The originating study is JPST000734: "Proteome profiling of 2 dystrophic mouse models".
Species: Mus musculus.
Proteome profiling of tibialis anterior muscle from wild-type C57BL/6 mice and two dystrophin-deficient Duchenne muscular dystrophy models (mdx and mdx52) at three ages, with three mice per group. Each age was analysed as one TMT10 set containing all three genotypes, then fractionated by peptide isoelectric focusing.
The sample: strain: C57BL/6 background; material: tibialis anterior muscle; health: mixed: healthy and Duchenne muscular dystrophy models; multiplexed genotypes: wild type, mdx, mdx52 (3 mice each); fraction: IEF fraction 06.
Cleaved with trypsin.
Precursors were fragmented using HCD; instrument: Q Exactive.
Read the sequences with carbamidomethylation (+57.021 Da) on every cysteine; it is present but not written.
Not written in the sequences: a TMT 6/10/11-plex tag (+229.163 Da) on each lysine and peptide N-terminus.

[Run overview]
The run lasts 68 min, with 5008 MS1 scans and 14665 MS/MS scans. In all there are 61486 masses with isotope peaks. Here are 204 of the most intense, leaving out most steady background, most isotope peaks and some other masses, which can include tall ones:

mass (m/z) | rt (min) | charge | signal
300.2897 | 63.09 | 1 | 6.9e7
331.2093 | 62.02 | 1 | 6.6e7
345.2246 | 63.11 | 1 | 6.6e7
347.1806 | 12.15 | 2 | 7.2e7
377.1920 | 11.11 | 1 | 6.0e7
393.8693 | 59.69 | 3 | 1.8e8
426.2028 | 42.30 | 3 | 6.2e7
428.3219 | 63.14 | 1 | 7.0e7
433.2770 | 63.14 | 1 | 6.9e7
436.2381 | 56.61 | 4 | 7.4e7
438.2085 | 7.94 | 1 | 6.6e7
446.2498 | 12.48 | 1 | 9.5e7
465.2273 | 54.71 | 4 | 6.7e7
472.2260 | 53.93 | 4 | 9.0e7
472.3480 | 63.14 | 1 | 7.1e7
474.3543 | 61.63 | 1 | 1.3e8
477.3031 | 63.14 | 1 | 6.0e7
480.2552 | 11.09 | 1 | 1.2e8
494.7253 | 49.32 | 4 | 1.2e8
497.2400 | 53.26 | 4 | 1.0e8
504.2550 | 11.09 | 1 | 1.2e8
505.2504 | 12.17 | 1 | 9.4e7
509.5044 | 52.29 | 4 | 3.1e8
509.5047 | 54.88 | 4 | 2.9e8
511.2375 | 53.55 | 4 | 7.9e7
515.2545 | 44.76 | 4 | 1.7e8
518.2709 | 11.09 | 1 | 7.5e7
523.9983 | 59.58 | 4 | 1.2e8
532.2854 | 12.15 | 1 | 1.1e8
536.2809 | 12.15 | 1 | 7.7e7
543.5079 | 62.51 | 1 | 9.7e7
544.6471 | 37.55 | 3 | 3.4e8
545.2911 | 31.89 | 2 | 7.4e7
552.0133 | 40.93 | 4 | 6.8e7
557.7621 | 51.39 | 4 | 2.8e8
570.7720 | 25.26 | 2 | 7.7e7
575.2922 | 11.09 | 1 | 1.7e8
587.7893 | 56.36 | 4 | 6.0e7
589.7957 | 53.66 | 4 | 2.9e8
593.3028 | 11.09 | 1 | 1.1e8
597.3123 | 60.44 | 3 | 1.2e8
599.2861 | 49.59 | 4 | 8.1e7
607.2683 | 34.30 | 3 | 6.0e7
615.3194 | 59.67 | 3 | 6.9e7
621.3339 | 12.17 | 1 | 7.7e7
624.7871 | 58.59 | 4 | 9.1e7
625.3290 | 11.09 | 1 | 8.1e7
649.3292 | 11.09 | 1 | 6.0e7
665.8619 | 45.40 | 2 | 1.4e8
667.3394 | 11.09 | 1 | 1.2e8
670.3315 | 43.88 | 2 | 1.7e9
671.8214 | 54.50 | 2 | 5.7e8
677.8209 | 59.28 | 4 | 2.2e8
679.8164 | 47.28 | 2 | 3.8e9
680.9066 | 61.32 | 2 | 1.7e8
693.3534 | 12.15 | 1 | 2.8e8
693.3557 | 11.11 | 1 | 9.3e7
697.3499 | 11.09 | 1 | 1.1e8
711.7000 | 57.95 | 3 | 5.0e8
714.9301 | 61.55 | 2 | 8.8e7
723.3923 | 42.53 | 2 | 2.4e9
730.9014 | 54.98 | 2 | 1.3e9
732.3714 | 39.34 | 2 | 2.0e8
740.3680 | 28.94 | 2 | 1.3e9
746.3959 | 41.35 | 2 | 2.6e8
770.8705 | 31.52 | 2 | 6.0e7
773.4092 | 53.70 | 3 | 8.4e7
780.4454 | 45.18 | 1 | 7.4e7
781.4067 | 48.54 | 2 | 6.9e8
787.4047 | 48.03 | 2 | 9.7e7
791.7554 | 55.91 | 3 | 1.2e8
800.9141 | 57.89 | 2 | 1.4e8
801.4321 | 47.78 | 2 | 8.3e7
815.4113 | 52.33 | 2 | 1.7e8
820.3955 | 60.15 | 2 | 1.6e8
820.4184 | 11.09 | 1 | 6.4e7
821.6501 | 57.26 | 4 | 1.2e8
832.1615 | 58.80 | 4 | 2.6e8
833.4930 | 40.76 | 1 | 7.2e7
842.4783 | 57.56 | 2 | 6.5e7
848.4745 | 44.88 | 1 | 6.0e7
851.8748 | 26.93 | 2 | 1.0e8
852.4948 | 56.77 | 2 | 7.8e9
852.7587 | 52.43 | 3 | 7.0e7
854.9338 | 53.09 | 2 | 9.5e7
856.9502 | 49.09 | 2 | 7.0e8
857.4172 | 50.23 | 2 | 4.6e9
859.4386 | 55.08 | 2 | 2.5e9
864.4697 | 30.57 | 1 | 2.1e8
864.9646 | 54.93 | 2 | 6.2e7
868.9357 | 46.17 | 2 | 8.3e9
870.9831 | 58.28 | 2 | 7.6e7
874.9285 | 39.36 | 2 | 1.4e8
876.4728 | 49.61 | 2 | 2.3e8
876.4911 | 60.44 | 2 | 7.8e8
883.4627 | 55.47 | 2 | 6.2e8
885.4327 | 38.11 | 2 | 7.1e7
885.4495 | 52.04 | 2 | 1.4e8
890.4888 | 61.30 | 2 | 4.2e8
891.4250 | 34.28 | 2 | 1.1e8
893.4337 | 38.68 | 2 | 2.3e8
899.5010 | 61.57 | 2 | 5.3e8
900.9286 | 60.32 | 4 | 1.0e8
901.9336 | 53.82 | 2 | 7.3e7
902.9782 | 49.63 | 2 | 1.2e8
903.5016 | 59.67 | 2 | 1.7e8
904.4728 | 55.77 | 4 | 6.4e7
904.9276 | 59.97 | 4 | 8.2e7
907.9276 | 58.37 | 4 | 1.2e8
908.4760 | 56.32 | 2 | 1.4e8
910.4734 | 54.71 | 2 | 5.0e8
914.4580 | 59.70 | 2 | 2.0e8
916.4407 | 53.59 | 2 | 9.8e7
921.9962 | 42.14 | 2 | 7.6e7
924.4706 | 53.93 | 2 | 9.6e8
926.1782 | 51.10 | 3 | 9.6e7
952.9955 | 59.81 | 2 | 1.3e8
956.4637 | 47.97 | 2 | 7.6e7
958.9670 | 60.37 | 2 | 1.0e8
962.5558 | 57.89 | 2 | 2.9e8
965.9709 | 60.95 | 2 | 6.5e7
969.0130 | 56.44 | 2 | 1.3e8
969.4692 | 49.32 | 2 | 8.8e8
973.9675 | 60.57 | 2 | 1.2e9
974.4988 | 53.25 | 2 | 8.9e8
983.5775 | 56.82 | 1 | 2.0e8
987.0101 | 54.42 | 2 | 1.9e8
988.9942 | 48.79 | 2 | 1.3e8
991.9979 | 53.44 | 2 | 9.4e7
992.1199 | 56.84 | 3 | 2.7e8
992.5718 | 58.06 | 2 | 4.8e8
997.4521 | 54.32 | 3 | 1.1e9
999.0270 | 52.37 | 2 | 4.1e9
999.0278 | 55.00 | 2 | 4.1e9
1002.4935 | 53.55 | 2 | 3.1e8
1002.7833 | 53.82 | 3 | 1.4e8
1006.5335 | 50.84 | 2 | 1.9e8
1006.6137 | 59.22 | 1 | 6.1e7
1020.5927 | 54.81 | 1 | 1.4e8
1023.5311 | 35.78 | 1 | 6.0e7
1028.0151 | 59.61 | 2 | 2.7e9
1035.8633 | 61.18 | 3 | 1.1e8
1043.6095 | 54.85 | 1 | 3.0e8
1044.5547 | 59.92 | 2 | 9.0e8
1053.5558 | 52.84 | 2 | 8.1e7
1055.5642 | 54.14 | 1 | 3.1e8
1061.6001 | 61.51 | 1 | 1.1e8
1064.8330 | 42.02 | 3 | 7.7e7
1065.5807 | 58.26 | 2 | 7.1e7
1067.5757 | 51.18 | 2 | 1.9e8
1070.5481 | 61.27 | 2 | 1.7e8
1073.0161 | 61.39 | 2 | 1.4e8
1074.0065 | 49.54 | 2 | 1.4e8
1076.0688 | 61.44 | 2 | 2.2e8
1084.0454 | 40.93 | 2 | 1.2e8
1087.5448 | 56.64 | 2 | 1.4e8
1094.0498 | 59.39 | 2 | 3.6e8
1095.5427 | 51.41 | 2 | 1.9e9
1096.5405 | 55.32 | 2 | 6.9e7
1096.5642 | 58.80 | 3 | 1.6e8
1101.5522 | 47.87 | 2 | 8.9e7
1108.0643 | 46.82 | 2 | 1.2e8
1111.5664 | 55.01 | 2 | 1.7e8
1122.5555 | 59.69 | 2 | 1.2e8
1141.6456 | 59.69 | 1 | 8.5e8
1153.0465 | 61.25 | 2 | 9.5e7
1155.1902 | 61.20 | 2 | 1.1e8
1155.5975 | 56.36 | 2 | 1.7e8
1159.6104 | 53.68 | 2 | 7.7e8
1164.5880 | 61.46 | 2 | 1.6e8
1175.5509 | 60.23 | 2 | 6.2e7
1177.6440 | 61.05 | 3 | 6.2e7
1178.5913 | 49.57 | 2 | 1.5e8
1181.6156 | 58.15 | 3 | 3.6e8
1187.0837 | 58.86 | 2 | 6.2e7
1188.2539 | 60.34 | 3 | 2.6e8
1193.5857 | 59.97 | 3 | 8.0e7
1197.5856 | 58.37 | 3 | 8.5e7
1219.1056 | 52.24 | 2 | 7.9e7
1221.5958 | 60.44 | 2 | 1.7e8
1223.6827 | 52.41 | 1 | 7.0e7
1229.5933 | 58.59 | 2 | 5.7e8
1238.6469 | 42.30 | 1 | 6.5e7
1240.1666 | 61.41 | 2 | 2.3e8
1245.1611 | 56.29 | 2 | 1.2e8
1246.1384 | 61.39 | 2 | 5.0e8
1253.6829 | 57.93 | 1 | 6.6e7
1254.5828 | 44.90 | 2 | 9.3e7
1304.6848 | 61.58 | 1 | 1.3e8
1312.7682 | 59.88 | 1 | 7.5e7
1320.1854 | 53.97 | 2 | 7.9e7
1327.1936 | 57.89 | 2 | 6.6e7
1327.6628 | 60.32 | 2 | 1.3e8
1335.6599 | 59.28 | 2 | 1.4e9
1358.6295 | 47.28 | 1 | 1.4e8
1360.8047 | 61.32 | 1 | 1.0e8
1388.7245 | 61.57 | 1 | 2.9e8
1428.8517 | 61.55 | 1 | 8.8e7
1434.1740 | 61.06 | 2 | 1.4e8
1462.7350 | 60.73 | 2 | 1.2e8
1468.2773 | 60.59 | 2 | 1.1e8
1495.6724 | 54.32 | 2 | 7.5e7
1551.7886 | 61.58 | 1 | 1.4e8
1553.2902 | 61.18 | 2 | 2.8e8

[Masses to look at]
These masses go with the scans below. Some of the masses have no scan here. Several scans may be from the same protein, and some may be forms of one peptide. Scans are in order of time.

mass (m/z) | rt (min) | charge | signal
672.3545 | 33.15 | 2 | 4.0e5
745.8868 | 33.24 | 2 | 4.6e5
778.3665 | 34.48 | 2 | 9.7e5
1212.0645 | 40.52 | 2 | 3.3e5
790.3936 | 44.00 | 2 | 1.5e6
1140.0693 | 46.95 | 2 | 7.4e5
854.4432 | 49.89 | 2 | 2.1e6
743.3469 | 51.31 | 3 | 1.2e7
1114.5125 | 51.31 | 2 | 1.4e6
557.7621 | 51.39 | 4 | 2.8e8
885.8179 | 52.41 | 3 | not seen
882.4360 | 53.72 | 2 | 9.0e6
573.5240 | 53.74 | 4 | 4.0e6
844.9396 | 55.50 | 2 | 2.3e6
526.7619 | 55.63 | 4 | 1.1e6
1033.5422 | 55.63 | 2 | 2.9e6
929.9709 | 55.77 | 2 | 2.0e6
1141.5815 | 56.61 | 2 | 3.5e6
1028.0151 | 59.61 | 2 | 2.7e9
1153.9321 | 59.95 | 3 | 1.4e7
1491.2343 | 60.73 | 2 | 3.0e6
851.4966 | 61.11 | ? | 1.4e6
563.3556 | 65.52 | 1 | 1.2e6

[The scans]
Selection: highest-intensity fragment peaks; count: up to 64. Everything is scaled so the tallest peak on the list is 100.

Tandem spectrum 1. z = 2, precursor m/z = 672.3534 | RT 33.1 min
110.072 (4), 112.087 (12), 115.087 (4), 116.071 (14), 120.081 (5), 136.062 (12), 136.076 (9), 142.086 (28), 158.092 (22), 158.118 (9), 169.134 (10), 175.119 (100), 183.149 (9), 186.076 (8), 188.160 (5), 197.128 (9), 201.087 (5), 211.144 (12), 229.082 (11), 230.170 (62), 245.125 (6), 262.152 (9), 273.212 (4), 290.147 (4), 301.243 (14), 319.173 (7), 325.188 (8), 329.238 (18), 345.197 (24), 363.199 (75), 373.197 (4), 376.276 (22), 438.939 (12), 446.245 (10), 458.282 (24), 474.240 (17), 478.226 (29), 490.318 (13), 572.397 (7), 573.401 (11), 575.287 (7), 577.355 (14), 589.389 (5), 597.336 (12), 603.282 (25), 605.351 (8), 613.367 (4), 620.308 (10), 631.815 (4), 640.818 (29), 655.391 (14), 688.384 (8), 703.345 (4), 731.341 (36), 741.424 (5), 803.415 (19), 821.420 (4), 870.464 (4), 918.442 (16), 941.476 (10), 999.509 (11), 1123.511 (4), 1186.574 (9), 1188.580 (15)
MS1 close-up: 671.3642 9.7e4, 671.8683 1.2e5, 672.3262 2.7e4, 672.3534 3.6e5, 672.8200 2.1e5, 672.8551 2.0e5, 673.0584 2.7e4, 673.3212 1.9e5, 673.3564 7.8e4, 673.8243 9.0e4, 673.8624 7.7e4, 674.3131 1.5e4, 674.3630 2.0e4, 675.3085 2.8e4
Sequence: DEEQPLLDR [near certain, 99%]
Peak assignments: y1 = 175.119; cleaved tag = 230.170; b4 = 731.341; b3 = 603.282; b1 = 345.197; y1-NH3 = 158.092; b2 = 474.240; imm. R-NH3 = 112.087; y8 = 999.509; b6 = 941.476; a2 = 446.245; a3 = 575.287; y6 = 741.424; y2 = 290.147; y7 = 870.464; y5 = 613.367; a4 = 703.345

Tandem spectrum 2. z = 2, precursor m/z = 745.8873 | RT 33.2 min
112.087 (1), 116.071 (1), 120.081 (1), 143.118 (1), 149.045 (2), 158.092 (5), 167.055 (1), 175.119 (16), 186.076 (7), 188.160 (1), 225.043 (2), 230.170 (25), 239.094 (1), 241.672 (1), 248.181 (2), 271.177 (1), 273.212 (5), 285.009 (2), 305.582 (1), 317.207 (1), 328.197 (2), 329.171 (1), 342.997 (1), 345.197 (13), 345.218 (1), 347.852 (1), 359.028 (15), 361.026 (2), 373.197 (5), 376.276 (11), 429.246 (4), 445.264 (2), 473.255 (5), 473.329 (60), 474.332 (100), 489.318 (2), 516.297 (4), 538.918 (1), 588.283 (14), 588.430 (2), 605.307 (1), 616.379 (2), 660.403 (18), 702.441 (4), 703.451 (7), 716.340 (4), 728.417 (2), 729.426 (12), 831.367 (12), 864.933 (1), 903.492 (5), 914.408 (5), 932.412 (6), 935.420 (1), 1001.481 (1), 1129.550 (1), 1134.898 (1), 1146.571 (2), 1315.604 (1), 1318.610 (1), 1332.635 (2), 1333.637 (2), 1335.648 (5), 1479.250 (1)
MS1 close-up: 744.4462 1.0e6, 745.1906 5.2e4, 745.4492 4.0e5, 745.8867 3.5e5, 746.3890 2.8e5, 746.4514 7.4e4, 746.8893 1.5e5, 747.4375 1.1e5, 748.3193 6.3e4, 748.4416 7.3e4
Sequence: DQDQDTITGLR [near certain, 99%]
Peak assignments: cleaved tag = 230.170; y6 = 660.403; y1 = 175.119; b3 = 588.283; b1 = 345.197; b5 = 831.367; b6 = 932.412; b6-H2O = 914.408; y8 = 903.492; y1-NH3 = 158.092; b2 = 473.255; b4 = 716.340; y4-NH3 = 429.246; y10 = 1146.571; y3-NH3 = 328.197; a2 = 445.264; y10-NH3 = 1129.550; y2-NH3 = 271.177; imm. R-NH3 = 112.087; y9-NH3 = 1001.481

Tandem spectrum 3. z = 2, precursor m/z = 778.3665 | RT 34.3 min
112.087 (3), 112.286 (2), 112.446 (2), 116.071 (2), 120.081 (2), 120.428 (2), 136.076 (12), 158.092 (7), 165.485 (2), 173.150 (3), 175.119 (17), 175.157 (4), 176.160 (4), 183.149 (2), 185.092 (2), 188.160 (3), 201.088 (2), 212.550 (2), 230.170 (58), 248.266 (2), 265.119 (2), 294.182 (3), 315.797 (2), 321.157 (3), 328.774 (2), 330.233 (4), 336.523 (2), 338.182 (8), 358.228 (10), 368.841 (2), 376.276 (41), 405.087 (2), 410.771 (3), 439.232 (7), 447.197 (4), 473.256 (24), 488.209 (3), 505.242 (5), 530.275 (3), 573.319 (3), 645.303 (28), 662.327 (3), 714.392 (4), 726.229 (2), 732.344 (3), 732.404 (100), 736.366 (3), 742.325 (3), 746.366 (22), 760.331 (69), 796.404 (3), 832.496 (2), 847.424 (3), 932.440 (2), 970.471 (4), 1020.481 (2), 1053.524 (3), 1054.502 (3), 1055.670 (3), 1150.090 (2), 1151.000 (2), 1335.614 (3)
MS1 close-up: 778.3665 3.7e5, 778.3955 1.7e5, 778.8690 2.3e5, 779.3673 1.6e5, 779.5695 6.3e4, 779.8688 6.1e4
Sequence: QN(+0.98)GDDPLM(+15.99)TYR [near certain, 98%]
Peak assignments: y6-CH4SO = 732.404; b5 = 760.331; cleaved tag = 230.170; b4 = 645.303; b2 = 473.256; prec-CH4SO^2+ = 746.366; y1 = 175.119; imm. Y = 136.076; b1 = 358.228; y2 = 338.182; y1-NH3 = 158.092; y3 = 439.232; a1 = 330.233; b7 = 970.471; b5-H2O = 742.325; y2-NH3 = 321.157; y6 = 796.404; imm. R-NH3 = 112.087; b3 = 530.275

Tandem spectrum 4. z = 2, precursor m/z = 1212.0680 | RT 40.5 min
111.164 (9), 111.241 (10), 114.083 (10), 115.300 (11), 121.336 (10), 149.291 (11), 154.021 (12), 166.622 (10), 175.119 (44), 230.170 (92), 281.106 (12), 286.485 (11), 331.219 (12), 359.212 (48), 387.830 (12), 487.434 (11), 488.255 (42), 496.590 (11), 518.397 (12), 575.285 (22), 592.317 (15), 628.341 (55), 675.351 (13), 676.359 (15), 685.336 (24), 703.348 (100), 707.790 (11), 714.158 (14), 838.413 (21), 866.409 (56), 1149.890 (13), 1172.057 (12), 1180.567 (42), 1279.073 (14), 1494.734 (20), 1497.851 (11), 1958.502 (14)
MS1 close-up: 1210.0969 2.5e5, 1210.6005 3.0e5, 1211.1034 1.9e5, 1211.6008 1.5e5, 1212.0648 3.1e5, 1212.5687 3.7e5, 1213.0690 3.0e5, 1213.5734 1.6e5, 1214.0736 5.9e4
Sequence: EESQYPLGGPEAEDQM(+15.99)LER [very likely, 90%]
Peak assignments: b4 = 703.348; cleaved tag = 230.170; b5 = 866.409; y5-CH4SO = 628.341; b1 = 359.212; y1 = 175.119; b2 = 488.255; b4-H2O = 685.336; b3 = 575.285; a5 = 838.413; a4 = 675.351; a1 = 331.219

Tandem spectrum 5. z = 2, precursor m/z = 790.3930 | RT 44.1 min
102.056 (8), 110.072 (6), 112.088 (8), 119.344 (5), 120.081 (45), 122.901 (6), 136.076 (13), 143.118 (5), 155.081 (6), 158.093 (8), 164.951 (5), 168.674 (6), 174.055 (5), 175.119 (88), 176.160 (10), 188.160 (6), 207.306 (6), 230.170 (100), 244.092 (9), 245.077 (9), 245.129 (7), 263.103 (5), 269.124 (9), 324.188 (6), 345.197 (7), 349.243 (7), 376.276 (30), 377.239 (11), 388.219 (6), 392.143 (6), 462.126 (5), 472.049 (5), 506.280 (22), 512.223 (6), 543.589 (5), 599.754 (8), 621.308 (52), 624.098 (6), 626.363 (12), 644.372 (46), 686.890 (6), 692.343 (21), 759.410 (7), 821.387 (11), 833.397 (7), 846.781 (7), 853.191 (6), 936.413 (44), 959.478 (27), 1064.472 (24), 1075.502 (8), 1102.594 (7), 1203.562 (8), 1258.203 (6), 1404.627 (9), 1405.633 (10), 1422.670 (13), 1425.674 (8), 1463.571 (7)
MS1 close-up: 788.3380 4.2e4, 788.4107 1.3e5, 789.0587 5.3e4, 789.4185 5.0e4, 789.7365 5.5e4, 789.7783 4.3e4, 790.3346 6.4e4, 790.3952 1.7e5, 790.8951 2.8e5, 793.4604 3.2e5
Sequence: FEDAEDQVLER [near certain, 99%]
Peak assignments: cleaved tag = 230.170; y1 = 175.119; b3 = 621.308; y5 = 644.372; imm. F = 120.081; b6 = 936.413; y8 = 959.478; b7 = 1064.472; b2 = 506.280; b4 = 692.343; y5-H2O = 626.363; b1 = 377.239; b5 = 821.387; DQ internal = 244.092; ED internal = 245.077; y1-NH3 = 158.093; imm. E = 102.056; imm. R-NH3 = 112.088; a1 = 349.243

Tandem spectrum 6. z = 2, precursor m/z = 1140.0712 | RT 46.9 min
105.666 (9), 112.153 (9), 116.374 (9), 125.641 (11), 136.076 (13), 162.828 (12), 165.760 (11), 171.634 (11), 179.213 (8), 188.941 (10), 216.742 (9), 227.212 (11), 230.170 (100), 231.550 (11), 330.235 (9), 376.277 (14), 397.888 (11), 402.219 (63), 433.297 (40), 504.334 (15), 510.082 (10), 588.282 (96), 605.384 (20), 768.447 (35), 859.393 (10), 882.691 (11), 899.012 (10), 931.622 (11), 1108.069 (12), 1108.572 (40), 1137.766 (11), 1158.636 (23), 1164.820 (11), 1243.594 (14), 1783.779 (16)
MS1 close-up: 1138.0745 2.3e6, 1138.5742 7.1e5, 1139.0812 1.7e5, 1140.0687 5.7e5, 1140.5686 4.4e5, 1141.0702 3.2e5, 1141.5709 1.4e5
Sequence: GDADAM(+15.99)SLDGGYIYTAGK [very likely, 90%]
Peak assignments: cleaved tag = 230.170; b4 = 588.282; b2 = 402.219; y2 = 433.297; y5 = 768.447; y9 = 1158.636; y4 = 605.384; y3 = 504.334; y1 = 376.277; imm. Y = 136.076; prec-CH4SO^2+ = 1108.069

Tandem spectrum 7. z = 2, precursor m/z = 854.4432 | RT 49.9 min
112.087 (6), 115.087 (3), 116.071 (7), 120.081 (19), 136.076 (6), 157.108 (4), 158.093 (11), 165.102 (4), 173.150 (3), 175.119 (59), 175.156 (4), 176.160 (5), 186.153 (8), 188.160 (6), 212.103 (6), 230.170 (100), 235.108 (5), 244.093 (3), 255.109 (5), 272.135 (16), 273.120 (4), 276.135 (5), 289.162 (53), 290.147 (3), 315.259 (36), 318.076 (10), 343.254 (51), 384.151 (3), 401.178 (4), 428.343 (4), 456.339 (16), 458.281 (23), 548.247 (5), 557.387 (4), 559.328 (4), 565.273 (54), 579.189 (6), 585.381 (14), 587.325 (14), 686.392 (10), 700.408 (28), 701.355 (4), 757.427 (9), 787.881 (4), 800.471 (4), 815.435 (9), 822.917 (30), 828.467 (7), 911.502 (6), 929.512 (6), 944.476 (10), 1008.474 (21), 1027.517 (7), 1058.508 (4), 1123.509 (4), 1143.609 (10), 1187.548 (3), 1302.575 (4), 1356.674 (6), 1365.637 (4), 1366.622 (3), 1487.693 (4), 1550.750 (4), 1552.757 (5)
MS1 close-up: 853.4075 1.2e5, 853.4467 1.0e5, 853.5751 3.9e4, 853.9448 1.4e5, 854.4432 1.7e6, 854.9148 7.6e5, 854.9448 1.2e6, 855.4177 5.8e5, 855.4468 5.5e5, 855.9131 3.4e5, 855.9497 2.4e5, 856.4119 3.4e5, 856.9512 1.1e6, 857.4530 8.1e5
Sequence: LLEN(+0.98)GATVDFQDR [near certain, 99%]
Peak assignments: cleaved tag = 230.170; y1 = 175.119; y4 = 565.273; b1 = 343.254; a1 = 315.259; b4 = 700.408; y9 = 1008.474; imm. F = 120.081; b2 = 456.339; y2-H2O = 272.135; b3 = 585.381; y1-NH3 = 158.093; b9 = 1143.609; b5 = 757.427; b6 = 828.467; b7 = 929.512; imm. R-NH3 = 112.087; b7-H2O = 911.502; y4-NH3 = 548.247; FQ internal = 276.135; y2-NH3 = 273.120; y10 = 1123.509; y12 = 1365.637; a3 = 557.387; a6 = 800.471; a2 = 428.343; y1-H2O = 157.108; y3-NH3 = 401.178; QD internal = 244.093; y2 = 290.147

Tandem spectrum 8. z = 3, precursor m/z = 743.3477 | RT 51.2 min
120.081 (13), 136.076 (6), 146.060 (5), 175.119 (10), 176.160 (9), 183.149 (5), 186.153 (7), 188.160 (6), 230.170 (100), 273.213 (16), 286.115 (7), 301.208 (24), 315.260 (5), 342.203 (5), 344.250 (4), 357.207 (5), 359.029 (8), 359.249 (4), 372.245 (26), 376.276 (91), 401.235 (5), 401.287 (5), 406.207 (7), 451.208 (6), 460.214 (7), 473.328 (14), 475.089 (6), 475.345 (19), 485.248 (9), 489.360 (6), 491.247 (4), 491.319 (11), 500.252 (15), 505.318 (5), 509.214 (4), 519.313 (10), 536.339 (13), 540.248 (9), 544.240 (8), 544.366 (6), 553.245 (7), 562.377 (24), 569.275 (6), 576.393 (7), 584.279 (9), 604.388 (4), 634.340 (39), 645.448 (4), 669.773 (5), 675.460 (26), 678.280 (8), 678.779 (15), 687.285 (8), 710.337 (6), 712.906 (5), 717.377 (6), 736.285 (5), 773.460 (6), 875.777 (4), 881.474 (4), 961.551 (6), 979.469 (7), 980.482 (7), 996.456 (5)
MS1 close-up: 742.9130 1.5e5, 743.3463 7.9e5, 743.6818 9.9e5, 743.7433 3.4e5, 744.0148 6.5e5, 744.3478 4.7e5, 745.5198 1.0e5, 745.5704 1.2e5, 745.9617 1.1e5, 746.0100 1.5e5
Sequence: AAFDM(+15.99)FDADGGGDISVK plus a calcium ion in place of two protons (+37.947 Da), site not determined [very likely, 90%]
Peak assignments: cleaved tag = 230.170; y1 = 376.276; b4 = 634.340; y4 = 675.460; b2 = 372.245; b1 = 301.208; y3 = 562.377; y2 = 475.345; a1 = 273.213; y8^2+ = 500.252; imm. F = 120.081; a3 = 491.319; b3 = 519.313; y10-H2O^2+ = 584.279; y5-NH3^2+ = 406.207; b7-CH4SO = 979.469; y3-H2O = 544.366; b5-CH4SO = 717.377; a2 = 344.250; y1-NH3 = 359.249; y8-H2O^2+ = 491.247

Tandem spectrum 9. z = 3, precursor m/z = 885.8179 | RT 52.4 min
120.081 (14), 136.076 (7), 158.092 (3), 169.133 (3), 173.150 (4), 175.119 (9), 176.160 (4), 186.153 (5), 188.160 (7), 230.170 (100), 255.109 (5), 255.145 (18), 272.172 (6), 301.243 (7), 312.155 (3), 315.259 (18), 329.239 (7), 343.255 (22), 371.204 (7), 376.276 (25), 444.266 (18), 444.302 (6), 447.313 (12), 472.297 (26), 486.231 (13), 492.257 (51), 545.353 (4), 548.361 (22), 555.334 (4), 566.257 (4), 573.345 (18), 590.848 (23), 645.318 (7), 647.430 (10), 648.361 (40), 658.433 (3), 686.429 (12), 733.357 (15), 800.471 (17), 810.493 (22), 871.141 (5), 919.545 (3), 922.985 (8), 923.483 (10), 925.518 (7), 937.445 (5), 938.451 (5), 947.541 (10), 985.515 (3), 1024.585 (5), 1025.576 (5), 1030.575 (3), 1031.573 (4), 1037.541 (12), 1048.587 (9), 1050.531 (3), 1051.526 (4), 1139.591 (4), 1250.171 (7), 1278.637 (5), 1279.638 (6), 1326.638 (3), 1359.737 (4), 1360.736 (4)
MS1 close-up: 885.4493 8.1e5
Sequence: IETLNFTPVDDRVDYVTAK at M+1 [very likely, 90%]
Peak assignments: cleaved tag = 230.170; y9^2+ = 648.361; b2 = 472.297; y1 = 376.276; y8^2+ = 590.848; y3 = 548.361; y5 = 810.493; b1 = 343.255; a1 = 315.259; b3 = 573.345; b5 = 800.471; imm. F = 120.081; VDDR internal = 486.231; y2 = 447.313; b4 = 686.429; y4 = 647.430; b14^2+ iso1 = 923.483; b6 = 947.541; b7 = 1048.587; b14^2+ = 922.985; DRV internal = 371.204; imm. Y = 136.076; y6 = 925.518; a2 = 444.302; y7 = 1024.585; b10 iso1 = 1360.736; a3 = 545.353; b7-H2O iso1 = 1031.573; b10 = 1359.737; b3-H2O = 555.334; a6 = 919.545; a4 = 658.433; b7-H2O = 1030.575; PVD internal = 312.155

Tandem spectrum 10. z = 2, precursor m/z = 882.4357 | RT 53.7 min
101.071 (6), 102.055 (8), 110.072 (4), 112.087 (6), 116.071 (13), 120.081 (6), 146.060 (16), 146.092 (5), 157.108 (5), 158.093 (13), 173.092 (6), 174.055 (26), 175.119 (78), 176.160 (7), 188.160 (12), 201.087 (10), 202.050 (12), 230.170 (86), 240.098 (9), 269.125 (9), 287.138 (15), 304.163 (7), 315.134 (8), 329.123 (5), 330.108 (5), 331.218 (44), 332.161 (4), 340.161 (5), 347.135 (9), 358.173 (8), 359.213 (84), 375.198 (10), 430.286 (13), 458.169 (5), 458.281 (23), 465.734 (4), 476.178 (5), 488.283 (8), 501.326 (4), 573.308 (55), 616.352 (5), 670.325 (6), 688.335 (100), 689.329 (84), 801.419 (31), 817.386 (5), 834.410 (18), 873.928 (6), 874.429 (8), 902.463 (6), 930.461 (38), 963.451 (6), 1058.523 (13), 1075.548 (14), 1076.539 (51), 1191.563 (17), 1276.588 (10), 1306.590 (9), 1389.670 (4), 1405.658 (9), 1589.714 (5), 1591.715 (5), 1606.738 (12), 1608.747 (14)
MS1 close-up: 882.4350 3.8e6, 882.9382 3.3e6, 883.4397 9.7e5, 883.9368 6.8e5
Sequence: EVDDLEQW(+31.99)IAER [very likely, 90%]
Peak assignments: b4 = 688.335; cleaved tag = 230.170; y5-NH3 = 689.329; b1 = 359.213; y1 = 175.119; b3 = 573.308; y8 = 1076.539; a1 = 331.218; b6 = 930.461; b5 = 801.419; b2 = 458.281; y6 = 834.410; y9 = 1191.563; y2-NH3 = 287.138; b7 = 1058.523; a2 = 430.286; y1-NH3 = 158.093; b8 = 1276.588; AE internal = 201.087; y3 = 375.198; QW(+31.99) internal = 347.135; y10 = 1306.590; y11 = 1405.658; imm. E = 102.055; y4 = 488.283; y3-NH3 = 358.173; prec-NH3^2+ iso1 = 874.429; y2 = 304.163; imm. R-NH3 = 112.087; a6 = 902.463; AE-CO internal = 173.092; b4-H2O = 670.325; imm. Q = 101.071; y7 = 963.451; prec-NH3^2+ = 873.928; EQW(+31.99)-H2O internal = 458.169; y6-NH3 = 817.386; EQW(+31.99) internal = 476.178; y1-H2O = 157.108; b9 = 1389.670; W(+31.99)I internal = 332.161

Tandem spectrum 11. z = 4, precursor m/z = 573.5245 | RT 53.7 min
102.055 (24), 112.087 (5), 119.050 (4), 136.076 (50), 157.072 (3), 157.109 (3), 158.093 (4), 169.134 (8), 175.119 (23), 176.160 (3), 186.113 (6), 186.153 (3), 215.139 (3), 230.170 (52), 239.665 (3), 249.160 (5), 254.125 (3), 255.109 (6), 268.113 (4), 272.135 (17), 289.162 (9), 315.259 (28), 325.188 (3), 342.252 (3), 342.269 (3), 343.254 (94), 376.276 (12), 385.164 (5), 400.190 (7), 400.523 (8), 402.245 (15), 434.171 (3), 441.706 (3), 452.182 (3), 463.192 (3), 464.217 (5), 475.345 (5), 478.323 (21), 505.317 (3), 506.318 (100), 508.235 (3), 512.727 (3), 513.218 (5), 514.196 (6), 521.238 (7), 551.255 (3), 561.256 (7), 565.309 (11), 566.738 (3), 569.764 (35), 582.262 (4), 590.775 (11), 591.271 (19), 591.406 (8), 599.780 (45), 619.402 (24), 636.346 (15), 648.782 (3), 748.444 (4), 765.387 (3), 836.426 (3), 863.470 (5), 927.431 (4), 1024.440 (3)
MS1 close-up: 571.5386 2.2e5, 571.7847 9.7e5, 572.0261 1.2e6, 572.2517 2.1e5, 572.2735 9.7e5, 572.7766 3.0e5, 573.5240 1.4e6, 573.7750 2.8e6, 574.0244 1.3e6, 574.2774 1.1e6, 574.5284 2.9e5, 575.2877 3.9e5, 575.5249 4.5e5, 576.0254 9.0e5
Sequence: no peptide assigned

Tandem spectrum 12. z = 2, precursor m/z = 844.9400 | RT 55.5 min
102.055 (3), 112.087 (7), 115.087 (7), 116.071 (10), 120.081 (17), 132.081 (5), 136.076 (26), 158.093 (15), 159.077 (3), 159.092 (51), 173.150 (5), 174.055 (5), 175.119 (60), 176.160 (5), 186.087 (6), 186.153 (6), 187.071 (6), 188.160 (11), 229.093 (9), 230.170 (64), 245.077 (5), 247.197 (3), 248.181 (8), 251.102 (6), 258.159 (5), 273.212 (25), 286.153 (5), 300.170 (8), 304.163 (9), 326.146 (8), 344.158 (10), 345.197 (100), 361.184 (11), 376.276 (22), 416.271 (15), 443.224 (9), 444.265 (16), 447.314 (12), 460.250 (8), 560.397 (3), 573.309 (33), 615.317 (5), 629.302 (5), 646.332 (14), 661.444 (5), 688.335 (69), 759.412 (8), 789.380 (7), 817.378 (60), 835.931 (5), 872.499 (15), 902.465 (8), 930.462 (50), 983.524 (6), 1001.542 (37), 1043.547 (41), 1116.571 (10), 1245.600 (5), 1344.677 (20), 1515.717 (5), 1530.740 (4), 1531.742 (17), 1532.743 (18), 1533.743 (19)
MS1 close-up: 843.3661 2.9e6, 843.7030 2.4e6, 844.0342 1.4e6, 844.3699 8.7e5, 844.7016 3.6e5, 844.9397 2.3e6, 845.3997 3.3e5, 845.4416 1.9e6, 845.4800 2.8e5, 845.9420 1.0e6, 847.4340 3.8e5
Sequence: DVEDEILWVGER [near certain, 99%]
Peak assignments: b1 = 345.197; b4 = 688.335; cleaved tag = 230.170; b5 = 817.378; y1 = 175.119; imm. W = 159.092; b6 = 930.462; b7 = 1043.547; y8 = 1001.542; b3 = 573.309; y11 = 1344.677; b2 = 444.265; y1-NH3 = 158.093; y7 = 872.499; a2 = 416.271; y5 = 646.332; y3 = 361.184; y3-NH3 = 344.158; y9 = 1116.571; y4-NH3 = 443.224; y2 = 304.163; y6 = 759.412; a6 = 902.465; y4 = 460.250; LW internal = 300.170; a5 = 789.380; imm. R-NH3 = 112.087; GE internal = 187.071; y8-H2O = 983.524; y2-H2O = 286.153; y10 = 1245.600; y5-NH3 = 629.302; ED internal = 245.077; prec-H2O^2+ = 835.931; imm. E = 102.055; GE-CO internal = 159.077

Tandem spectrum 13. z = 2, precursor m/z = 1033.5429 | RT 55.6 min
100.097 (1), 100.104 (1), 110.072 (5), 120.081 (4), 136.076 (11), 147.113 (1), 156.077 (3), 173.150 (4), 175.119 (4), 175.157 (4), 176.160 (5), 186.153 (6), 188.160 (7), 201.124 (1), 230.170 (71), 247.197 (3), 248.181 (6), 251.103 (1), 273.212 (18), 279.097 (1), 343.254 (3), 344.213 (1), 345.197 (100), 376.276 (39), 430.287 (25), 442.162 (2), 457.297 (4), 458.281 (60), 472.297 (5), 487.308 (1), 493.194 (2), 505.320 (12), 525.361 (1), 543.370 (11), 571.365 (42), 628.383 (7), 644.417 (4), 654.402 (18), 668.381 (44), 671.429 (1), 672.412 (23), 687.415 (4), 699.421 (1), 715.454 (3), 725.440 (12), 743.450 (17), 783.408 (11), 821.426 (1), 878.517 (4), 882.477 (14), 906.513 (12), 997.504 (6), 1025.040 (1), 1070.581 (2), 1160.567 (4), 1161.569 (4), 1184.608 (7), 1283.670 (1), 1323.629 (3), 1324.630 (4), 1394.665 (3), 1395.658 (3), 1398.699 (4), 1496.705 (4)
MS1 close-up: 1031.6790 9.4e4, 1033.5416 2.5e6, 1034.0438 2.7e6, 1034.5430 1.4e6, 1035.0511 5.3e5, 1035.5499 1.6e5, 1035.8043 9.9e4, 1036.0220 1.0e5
Sequence: DLLTAYYDVDYEK [near certain, 99%]
Peak assignments: b1 = 345.197; cleaved tag = 230.170; b2 = 458.281; y3 = 668.381; b3 = 571.365; y1 = 376.276; a2 = 430.287; b4 = 672.412; b4-H2O = 654.402; b5 = 743.450; y5 = 882.477; y2 = 505.320; b6 = 906.513; b5-H2O = 725.440; imm. Y = 136.076; a3 = 543.370; y4 = 783.408; b8 = 1184.608; y6 = 997.504; y8 iso1 = 1324.630; y7 iso1 = 1161.569; a4 = 644.417; a6 = 878.517; y7 = 1160.567; b10 = 1398.699; y9 iso1 = 1395.658; y9 = 1394.665; a5 = 715.454; y8 = 1323.629; YYD internal = 442.162; YDVD internal = 493.194; b9 = 1283.670; y2-H2O = 487.308; YD-CO internal = 251.103; YD internal = 279.097

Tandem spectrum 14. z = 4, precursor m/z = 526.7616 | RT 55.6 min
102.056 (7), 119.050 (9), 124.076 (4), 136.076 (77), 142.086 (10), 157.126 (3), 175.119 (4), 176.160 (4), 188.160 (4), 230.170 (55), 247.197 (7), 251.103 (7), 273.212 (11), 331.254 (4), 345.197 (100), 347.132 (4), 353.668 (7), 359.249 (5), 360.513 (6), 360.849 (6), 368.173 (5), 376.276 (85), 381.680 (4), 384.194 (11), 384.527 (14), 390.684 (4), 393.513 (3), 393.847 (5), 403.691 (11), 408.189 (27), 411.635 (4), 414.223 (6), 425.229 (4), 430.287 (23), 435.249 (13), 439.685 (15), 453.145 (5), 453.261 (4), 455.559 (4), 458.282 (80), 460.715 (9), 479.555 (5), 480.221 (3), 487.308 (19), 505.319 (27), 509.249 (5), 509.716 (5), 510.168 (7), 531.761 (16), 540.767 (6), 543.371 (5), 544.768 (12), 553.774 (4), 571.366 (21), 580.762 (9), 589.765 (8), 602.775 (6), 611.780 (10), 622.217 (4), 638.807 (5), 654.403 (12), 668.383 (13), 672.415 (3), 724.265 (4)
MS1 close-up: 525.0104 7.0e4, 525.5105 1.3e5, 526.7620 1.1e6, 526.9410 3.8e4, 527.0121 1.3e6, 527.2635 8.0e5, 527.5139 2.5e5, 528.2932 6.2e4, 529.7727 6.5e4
Relative to scan 13, the neutral mass is about 37.95 Da heavier. The peaks in common include that scan's b1, b2, b3, b4, y1, y2 and y3.
Sequence: DLLTAYYDVDYEK + a calcium ion in place of two protons (+37.947 Da) (site open) [very likely, 90%]
Peak assignments: b1 = 345.197; y1 = 376.276; b2 = 458.282; imm. Y = 136.076; cleaved tag = 230.170; y2 = 505.319; a2 = 430.287; b3 = 571.366; y2-H2O = 487.308; y3 = 668.383; b4-H2O = 654.403; y5^2+ = 460.715; imm. E = 102.056; a3 = 543.371; y1-NH3 = 359.249; y6-NH3^2+ = 509.716; b4 = 672.415

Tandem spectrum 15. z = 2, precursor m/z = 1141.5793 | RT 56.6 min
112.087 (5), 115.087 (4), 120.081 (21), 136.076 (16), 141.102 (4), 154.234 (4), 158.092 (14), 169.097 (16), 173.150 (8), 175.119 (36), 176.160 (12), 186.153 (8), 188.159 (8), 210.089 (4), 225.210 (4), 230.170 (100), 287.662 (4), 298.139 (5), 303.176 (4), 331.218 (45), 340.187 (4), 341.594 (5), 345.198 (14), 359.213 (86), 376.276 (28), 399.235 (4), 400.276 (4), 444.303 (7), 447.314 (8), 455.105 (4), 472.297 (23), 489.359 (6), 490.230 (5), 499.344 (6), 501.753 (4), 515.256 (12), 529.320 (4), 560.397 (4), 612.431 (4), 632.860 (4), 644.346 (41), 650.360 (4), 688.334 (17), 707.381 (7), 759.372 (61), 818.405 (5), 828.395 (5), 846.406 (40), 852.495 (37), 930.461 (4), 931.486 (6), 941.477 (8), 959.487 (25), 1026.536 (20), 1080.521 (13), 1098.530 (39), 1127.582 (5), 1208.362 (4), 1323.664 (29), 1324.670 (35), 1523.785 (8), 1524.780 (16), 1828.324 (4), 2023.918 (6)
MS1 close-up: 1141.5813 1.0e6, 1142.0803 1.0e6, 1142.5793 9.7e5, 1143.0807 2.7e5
Sequence: ELGDDSLPAEGYVGFSLGAR [near certain, 99%]
Peak assignments: cleaved tag = 230.170; b1 = 359.213; b5 = 759.372; a1 = 331.218; b4 = 644.346; b6 = 846.406; y1 = 175.119; y13 iso1 = 1324.670; y13 = 1323.664; b7 = 959.487; b2 = 472.297; imm. F = 120.081; y10 = 1026.536; imm. Y = 136.076; PA internal = 169.097; y1-NH3 = 158.092; y15 = 1523.785; b7-H2O = 941.477; y7 = 707.381; a2 = 444.303; a6 = 818.405; b6-H2O = 828.395; b9 = 1127.582; imm. R-NH3 = 112.087; PAE internal = 298.139; y3 = 303.176; b3 = 529.320; y6 = 650.360; y4-NH3 = 399.235; PA-CO internal = 141.102

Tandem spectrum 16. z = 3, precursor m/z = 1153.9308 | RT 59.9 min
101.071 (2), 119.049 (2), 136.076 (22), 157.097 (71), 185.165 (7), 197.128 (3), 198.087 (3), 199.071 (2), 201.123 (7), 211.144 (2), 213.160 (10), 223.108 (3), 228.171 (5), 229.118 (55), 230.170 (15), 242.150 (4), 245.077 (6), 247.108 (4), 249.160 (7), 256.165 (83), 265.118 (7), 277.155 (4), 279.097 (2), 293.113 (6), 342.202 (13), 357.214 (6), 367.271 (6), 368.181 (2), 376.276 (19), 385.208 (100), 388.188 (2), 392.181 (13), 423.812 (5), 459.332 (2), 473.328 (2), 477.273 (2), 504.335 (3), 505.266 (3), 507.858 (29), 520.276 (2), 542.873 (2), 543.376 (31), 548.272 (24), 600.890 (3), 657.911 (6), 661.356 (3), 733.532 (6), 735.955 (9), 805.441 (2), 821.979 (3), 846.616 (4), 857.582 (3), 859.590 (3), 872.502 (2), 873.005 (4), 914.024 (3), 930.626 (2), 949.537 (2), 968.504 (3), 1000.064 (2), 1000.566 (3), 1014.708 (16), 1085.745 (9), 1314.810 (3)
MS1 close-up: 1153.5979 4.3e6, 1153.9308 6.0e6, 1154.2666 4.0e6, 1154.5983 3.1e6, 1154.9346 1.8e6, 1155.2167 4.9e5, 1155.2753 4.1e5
Sequence: unidentified

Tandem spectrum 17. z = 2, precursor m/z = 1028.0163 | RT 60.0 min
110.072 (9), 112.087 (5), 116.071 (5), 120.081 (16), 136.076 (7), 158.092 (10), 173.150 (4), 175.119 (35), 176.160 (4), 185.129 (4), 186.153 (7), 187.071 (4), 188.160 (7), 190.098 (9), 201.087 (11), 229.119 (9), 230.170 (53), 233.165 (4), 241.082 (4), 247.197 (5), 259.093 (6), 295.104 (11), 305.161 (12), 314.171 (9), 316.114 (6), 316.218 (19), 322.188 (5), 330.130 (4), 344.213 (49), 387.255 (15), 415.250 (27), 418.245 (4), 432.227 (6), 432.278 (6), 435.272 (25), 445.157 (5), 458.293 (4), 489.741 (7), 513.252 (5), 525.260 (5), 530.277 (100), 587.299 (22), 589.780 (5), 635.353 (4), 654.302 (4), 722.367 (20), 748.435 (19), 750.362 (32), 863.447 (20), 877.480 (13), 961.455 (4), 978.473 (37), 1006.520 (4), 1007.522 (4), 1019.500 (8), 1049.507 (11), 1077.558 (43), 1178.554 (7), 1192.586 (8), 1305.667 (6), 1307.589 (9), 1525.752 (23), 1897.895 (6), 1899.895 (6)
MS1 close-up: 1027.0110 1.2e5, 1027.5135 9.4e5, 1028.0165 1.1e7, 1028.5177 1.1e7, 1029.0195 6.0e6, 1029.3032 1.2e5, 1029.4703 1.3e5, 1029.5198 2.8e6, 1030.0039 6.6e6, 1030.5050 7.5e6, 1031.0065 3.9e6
Sequence: NADGYIDAEELAEIFR [near certain, 99%]
Peak assignments: b3 = 530.277; cleaved tag = 230.170; b1 = 344.213; y9 = 1077.558; b7 = 978.473; y1 = 175.119; b5 = 750.362; b2 = 415.250; y3 = 435.272; y13 = 1525.752; b4 = 587.299; a5 = 722.367; b6 = 863.447; y6 = 748.435; a1 = 316.218; imm. F = 120.081; a2 = 387.255; y7 = 877.480; y2-NH3 = 305.161; b8 = 1049.507; AE internal = 201.087; y1-NH3 = 158.092; ELA internal = 314.171; b10 = 1307.589; ID internal = 229.119; prec-NH3^2+ = 1019.500; y10 = 1192.586; imm. Y = 136.076; b9 = 1178.554; EE internal = 259.093; DAE internal = 316.114; y11 = 1305.667; imm. R-NH3 = 112.087; y2 = 322.188; b3-NH3 = 513.252; DAEE internal = 445.157; EE-H2O internal = 241.082; y5 = 635.353; AEE internal = 330.130; y8 iso1 = 1007.522; AD internal = 187.071; LA internal = 185.129; y8 = 1006.520; b7-NH3 = 961.455; y3-NH3 = 418.245

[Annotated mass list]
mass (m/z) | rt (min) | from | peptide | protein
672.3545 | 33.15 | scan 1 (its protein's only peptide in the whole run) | DEEQPLLDR | Sun1 (rests on one peptide)
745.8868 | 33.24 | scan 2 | DQDQDTITGLR | Neb
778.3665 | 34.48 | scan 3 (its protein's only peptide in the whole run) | QN(+0.98)GDDPLM(+15.99)TYR | Lmna (rests on one peptide)
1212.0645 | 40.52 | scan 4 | EESQYPLGGPEAEDQM(+15.99)LER | Nes
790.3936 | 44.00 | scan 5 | FEDAEDQVLER | Nes
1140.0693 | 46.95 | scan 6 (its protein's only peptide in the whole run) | GDADAM(+15.99)SLDGGYIYTAGK | Ltf (rests on one peptide)
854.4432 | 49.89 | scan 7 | LLEN(+0.98)GATVDFQDR | Ankrd2
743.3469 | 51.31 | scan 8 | AAFDM(+15.99)FDADGGGDISVK and a calcium ion in place of two protons (+37.947 Da), position not fixed by the fragments | Tnnc2
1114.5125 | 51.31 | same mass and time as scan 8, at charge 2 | AAFDM(+15.99)FDADGGGDISVK and a calcium ion in place of two protons (+37.947 Da), position not fixed by the fragments | Tnnc2
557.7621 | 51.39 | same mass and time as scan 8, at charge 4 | AAFDM(+15.99)FDADGGGDISVK and a calcium ion in place of two protons (+37.947 Da), position not fixed by the fragments | Tnnc2
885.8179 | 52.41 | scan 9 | IETLNFTPVDDRVDYVTAK at M+1 | Neb
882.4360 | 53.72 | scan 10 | EVDDLEQW(+31.99)IAER | Sptbn1
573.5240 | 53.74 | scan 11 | not assigned | -
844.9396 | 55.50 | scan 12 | DVEDEILWVGER | Sptbn1
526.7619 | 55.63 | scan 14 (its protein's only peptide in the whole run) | DLLTAYYDVDYEK + a calcium ion in place of two protons (+37.947 Da) (site open) | Pdia3 (rests on one peptide)
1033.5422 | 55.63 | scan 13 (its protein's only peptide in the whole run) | DLLTAYYDVDYEK | Pdia3 (rests on one peptide)
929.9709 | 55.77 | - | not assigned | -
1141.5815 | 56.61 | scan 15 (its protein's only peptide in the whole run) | ELGDDSLPAEGYVGFSLGAR | Ank3 (rests on one peptide)
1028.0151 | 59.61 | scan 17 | NADGYIDAEELAEIFR | Tnnc2
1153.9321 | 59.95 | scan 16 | not assigned | -
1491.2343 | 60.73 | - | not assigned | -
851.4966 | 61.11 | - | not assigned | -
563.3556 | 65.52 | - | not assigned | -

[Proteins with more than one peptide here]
- Scans 2 and 9: 2 peptides of Nebulin (Neb, A0A571BF58). These scans cover residues 4875-4893 and 7341-7351 of its 7523 residues.
- Scans 4 and 5: 2 peptides of Nestin (Nes, Q6P5H2). These scans cover residues 658-676 and 753-763 of its 1864 residues.
- Scans 8 and 17: 2 peptides of Troponin C, skeletal muscle (Tnnc2, P20801). These scans cover residues 22-38 and 106-121 of its 160 residues.
- Scans 10 and 12: 2 peptides of Spectrin beta chain, non-erythrocytic 1 (Sptbn1, Q62261). These scans cover residues 1493-1504 and 1706-1717 of its 2363 residues.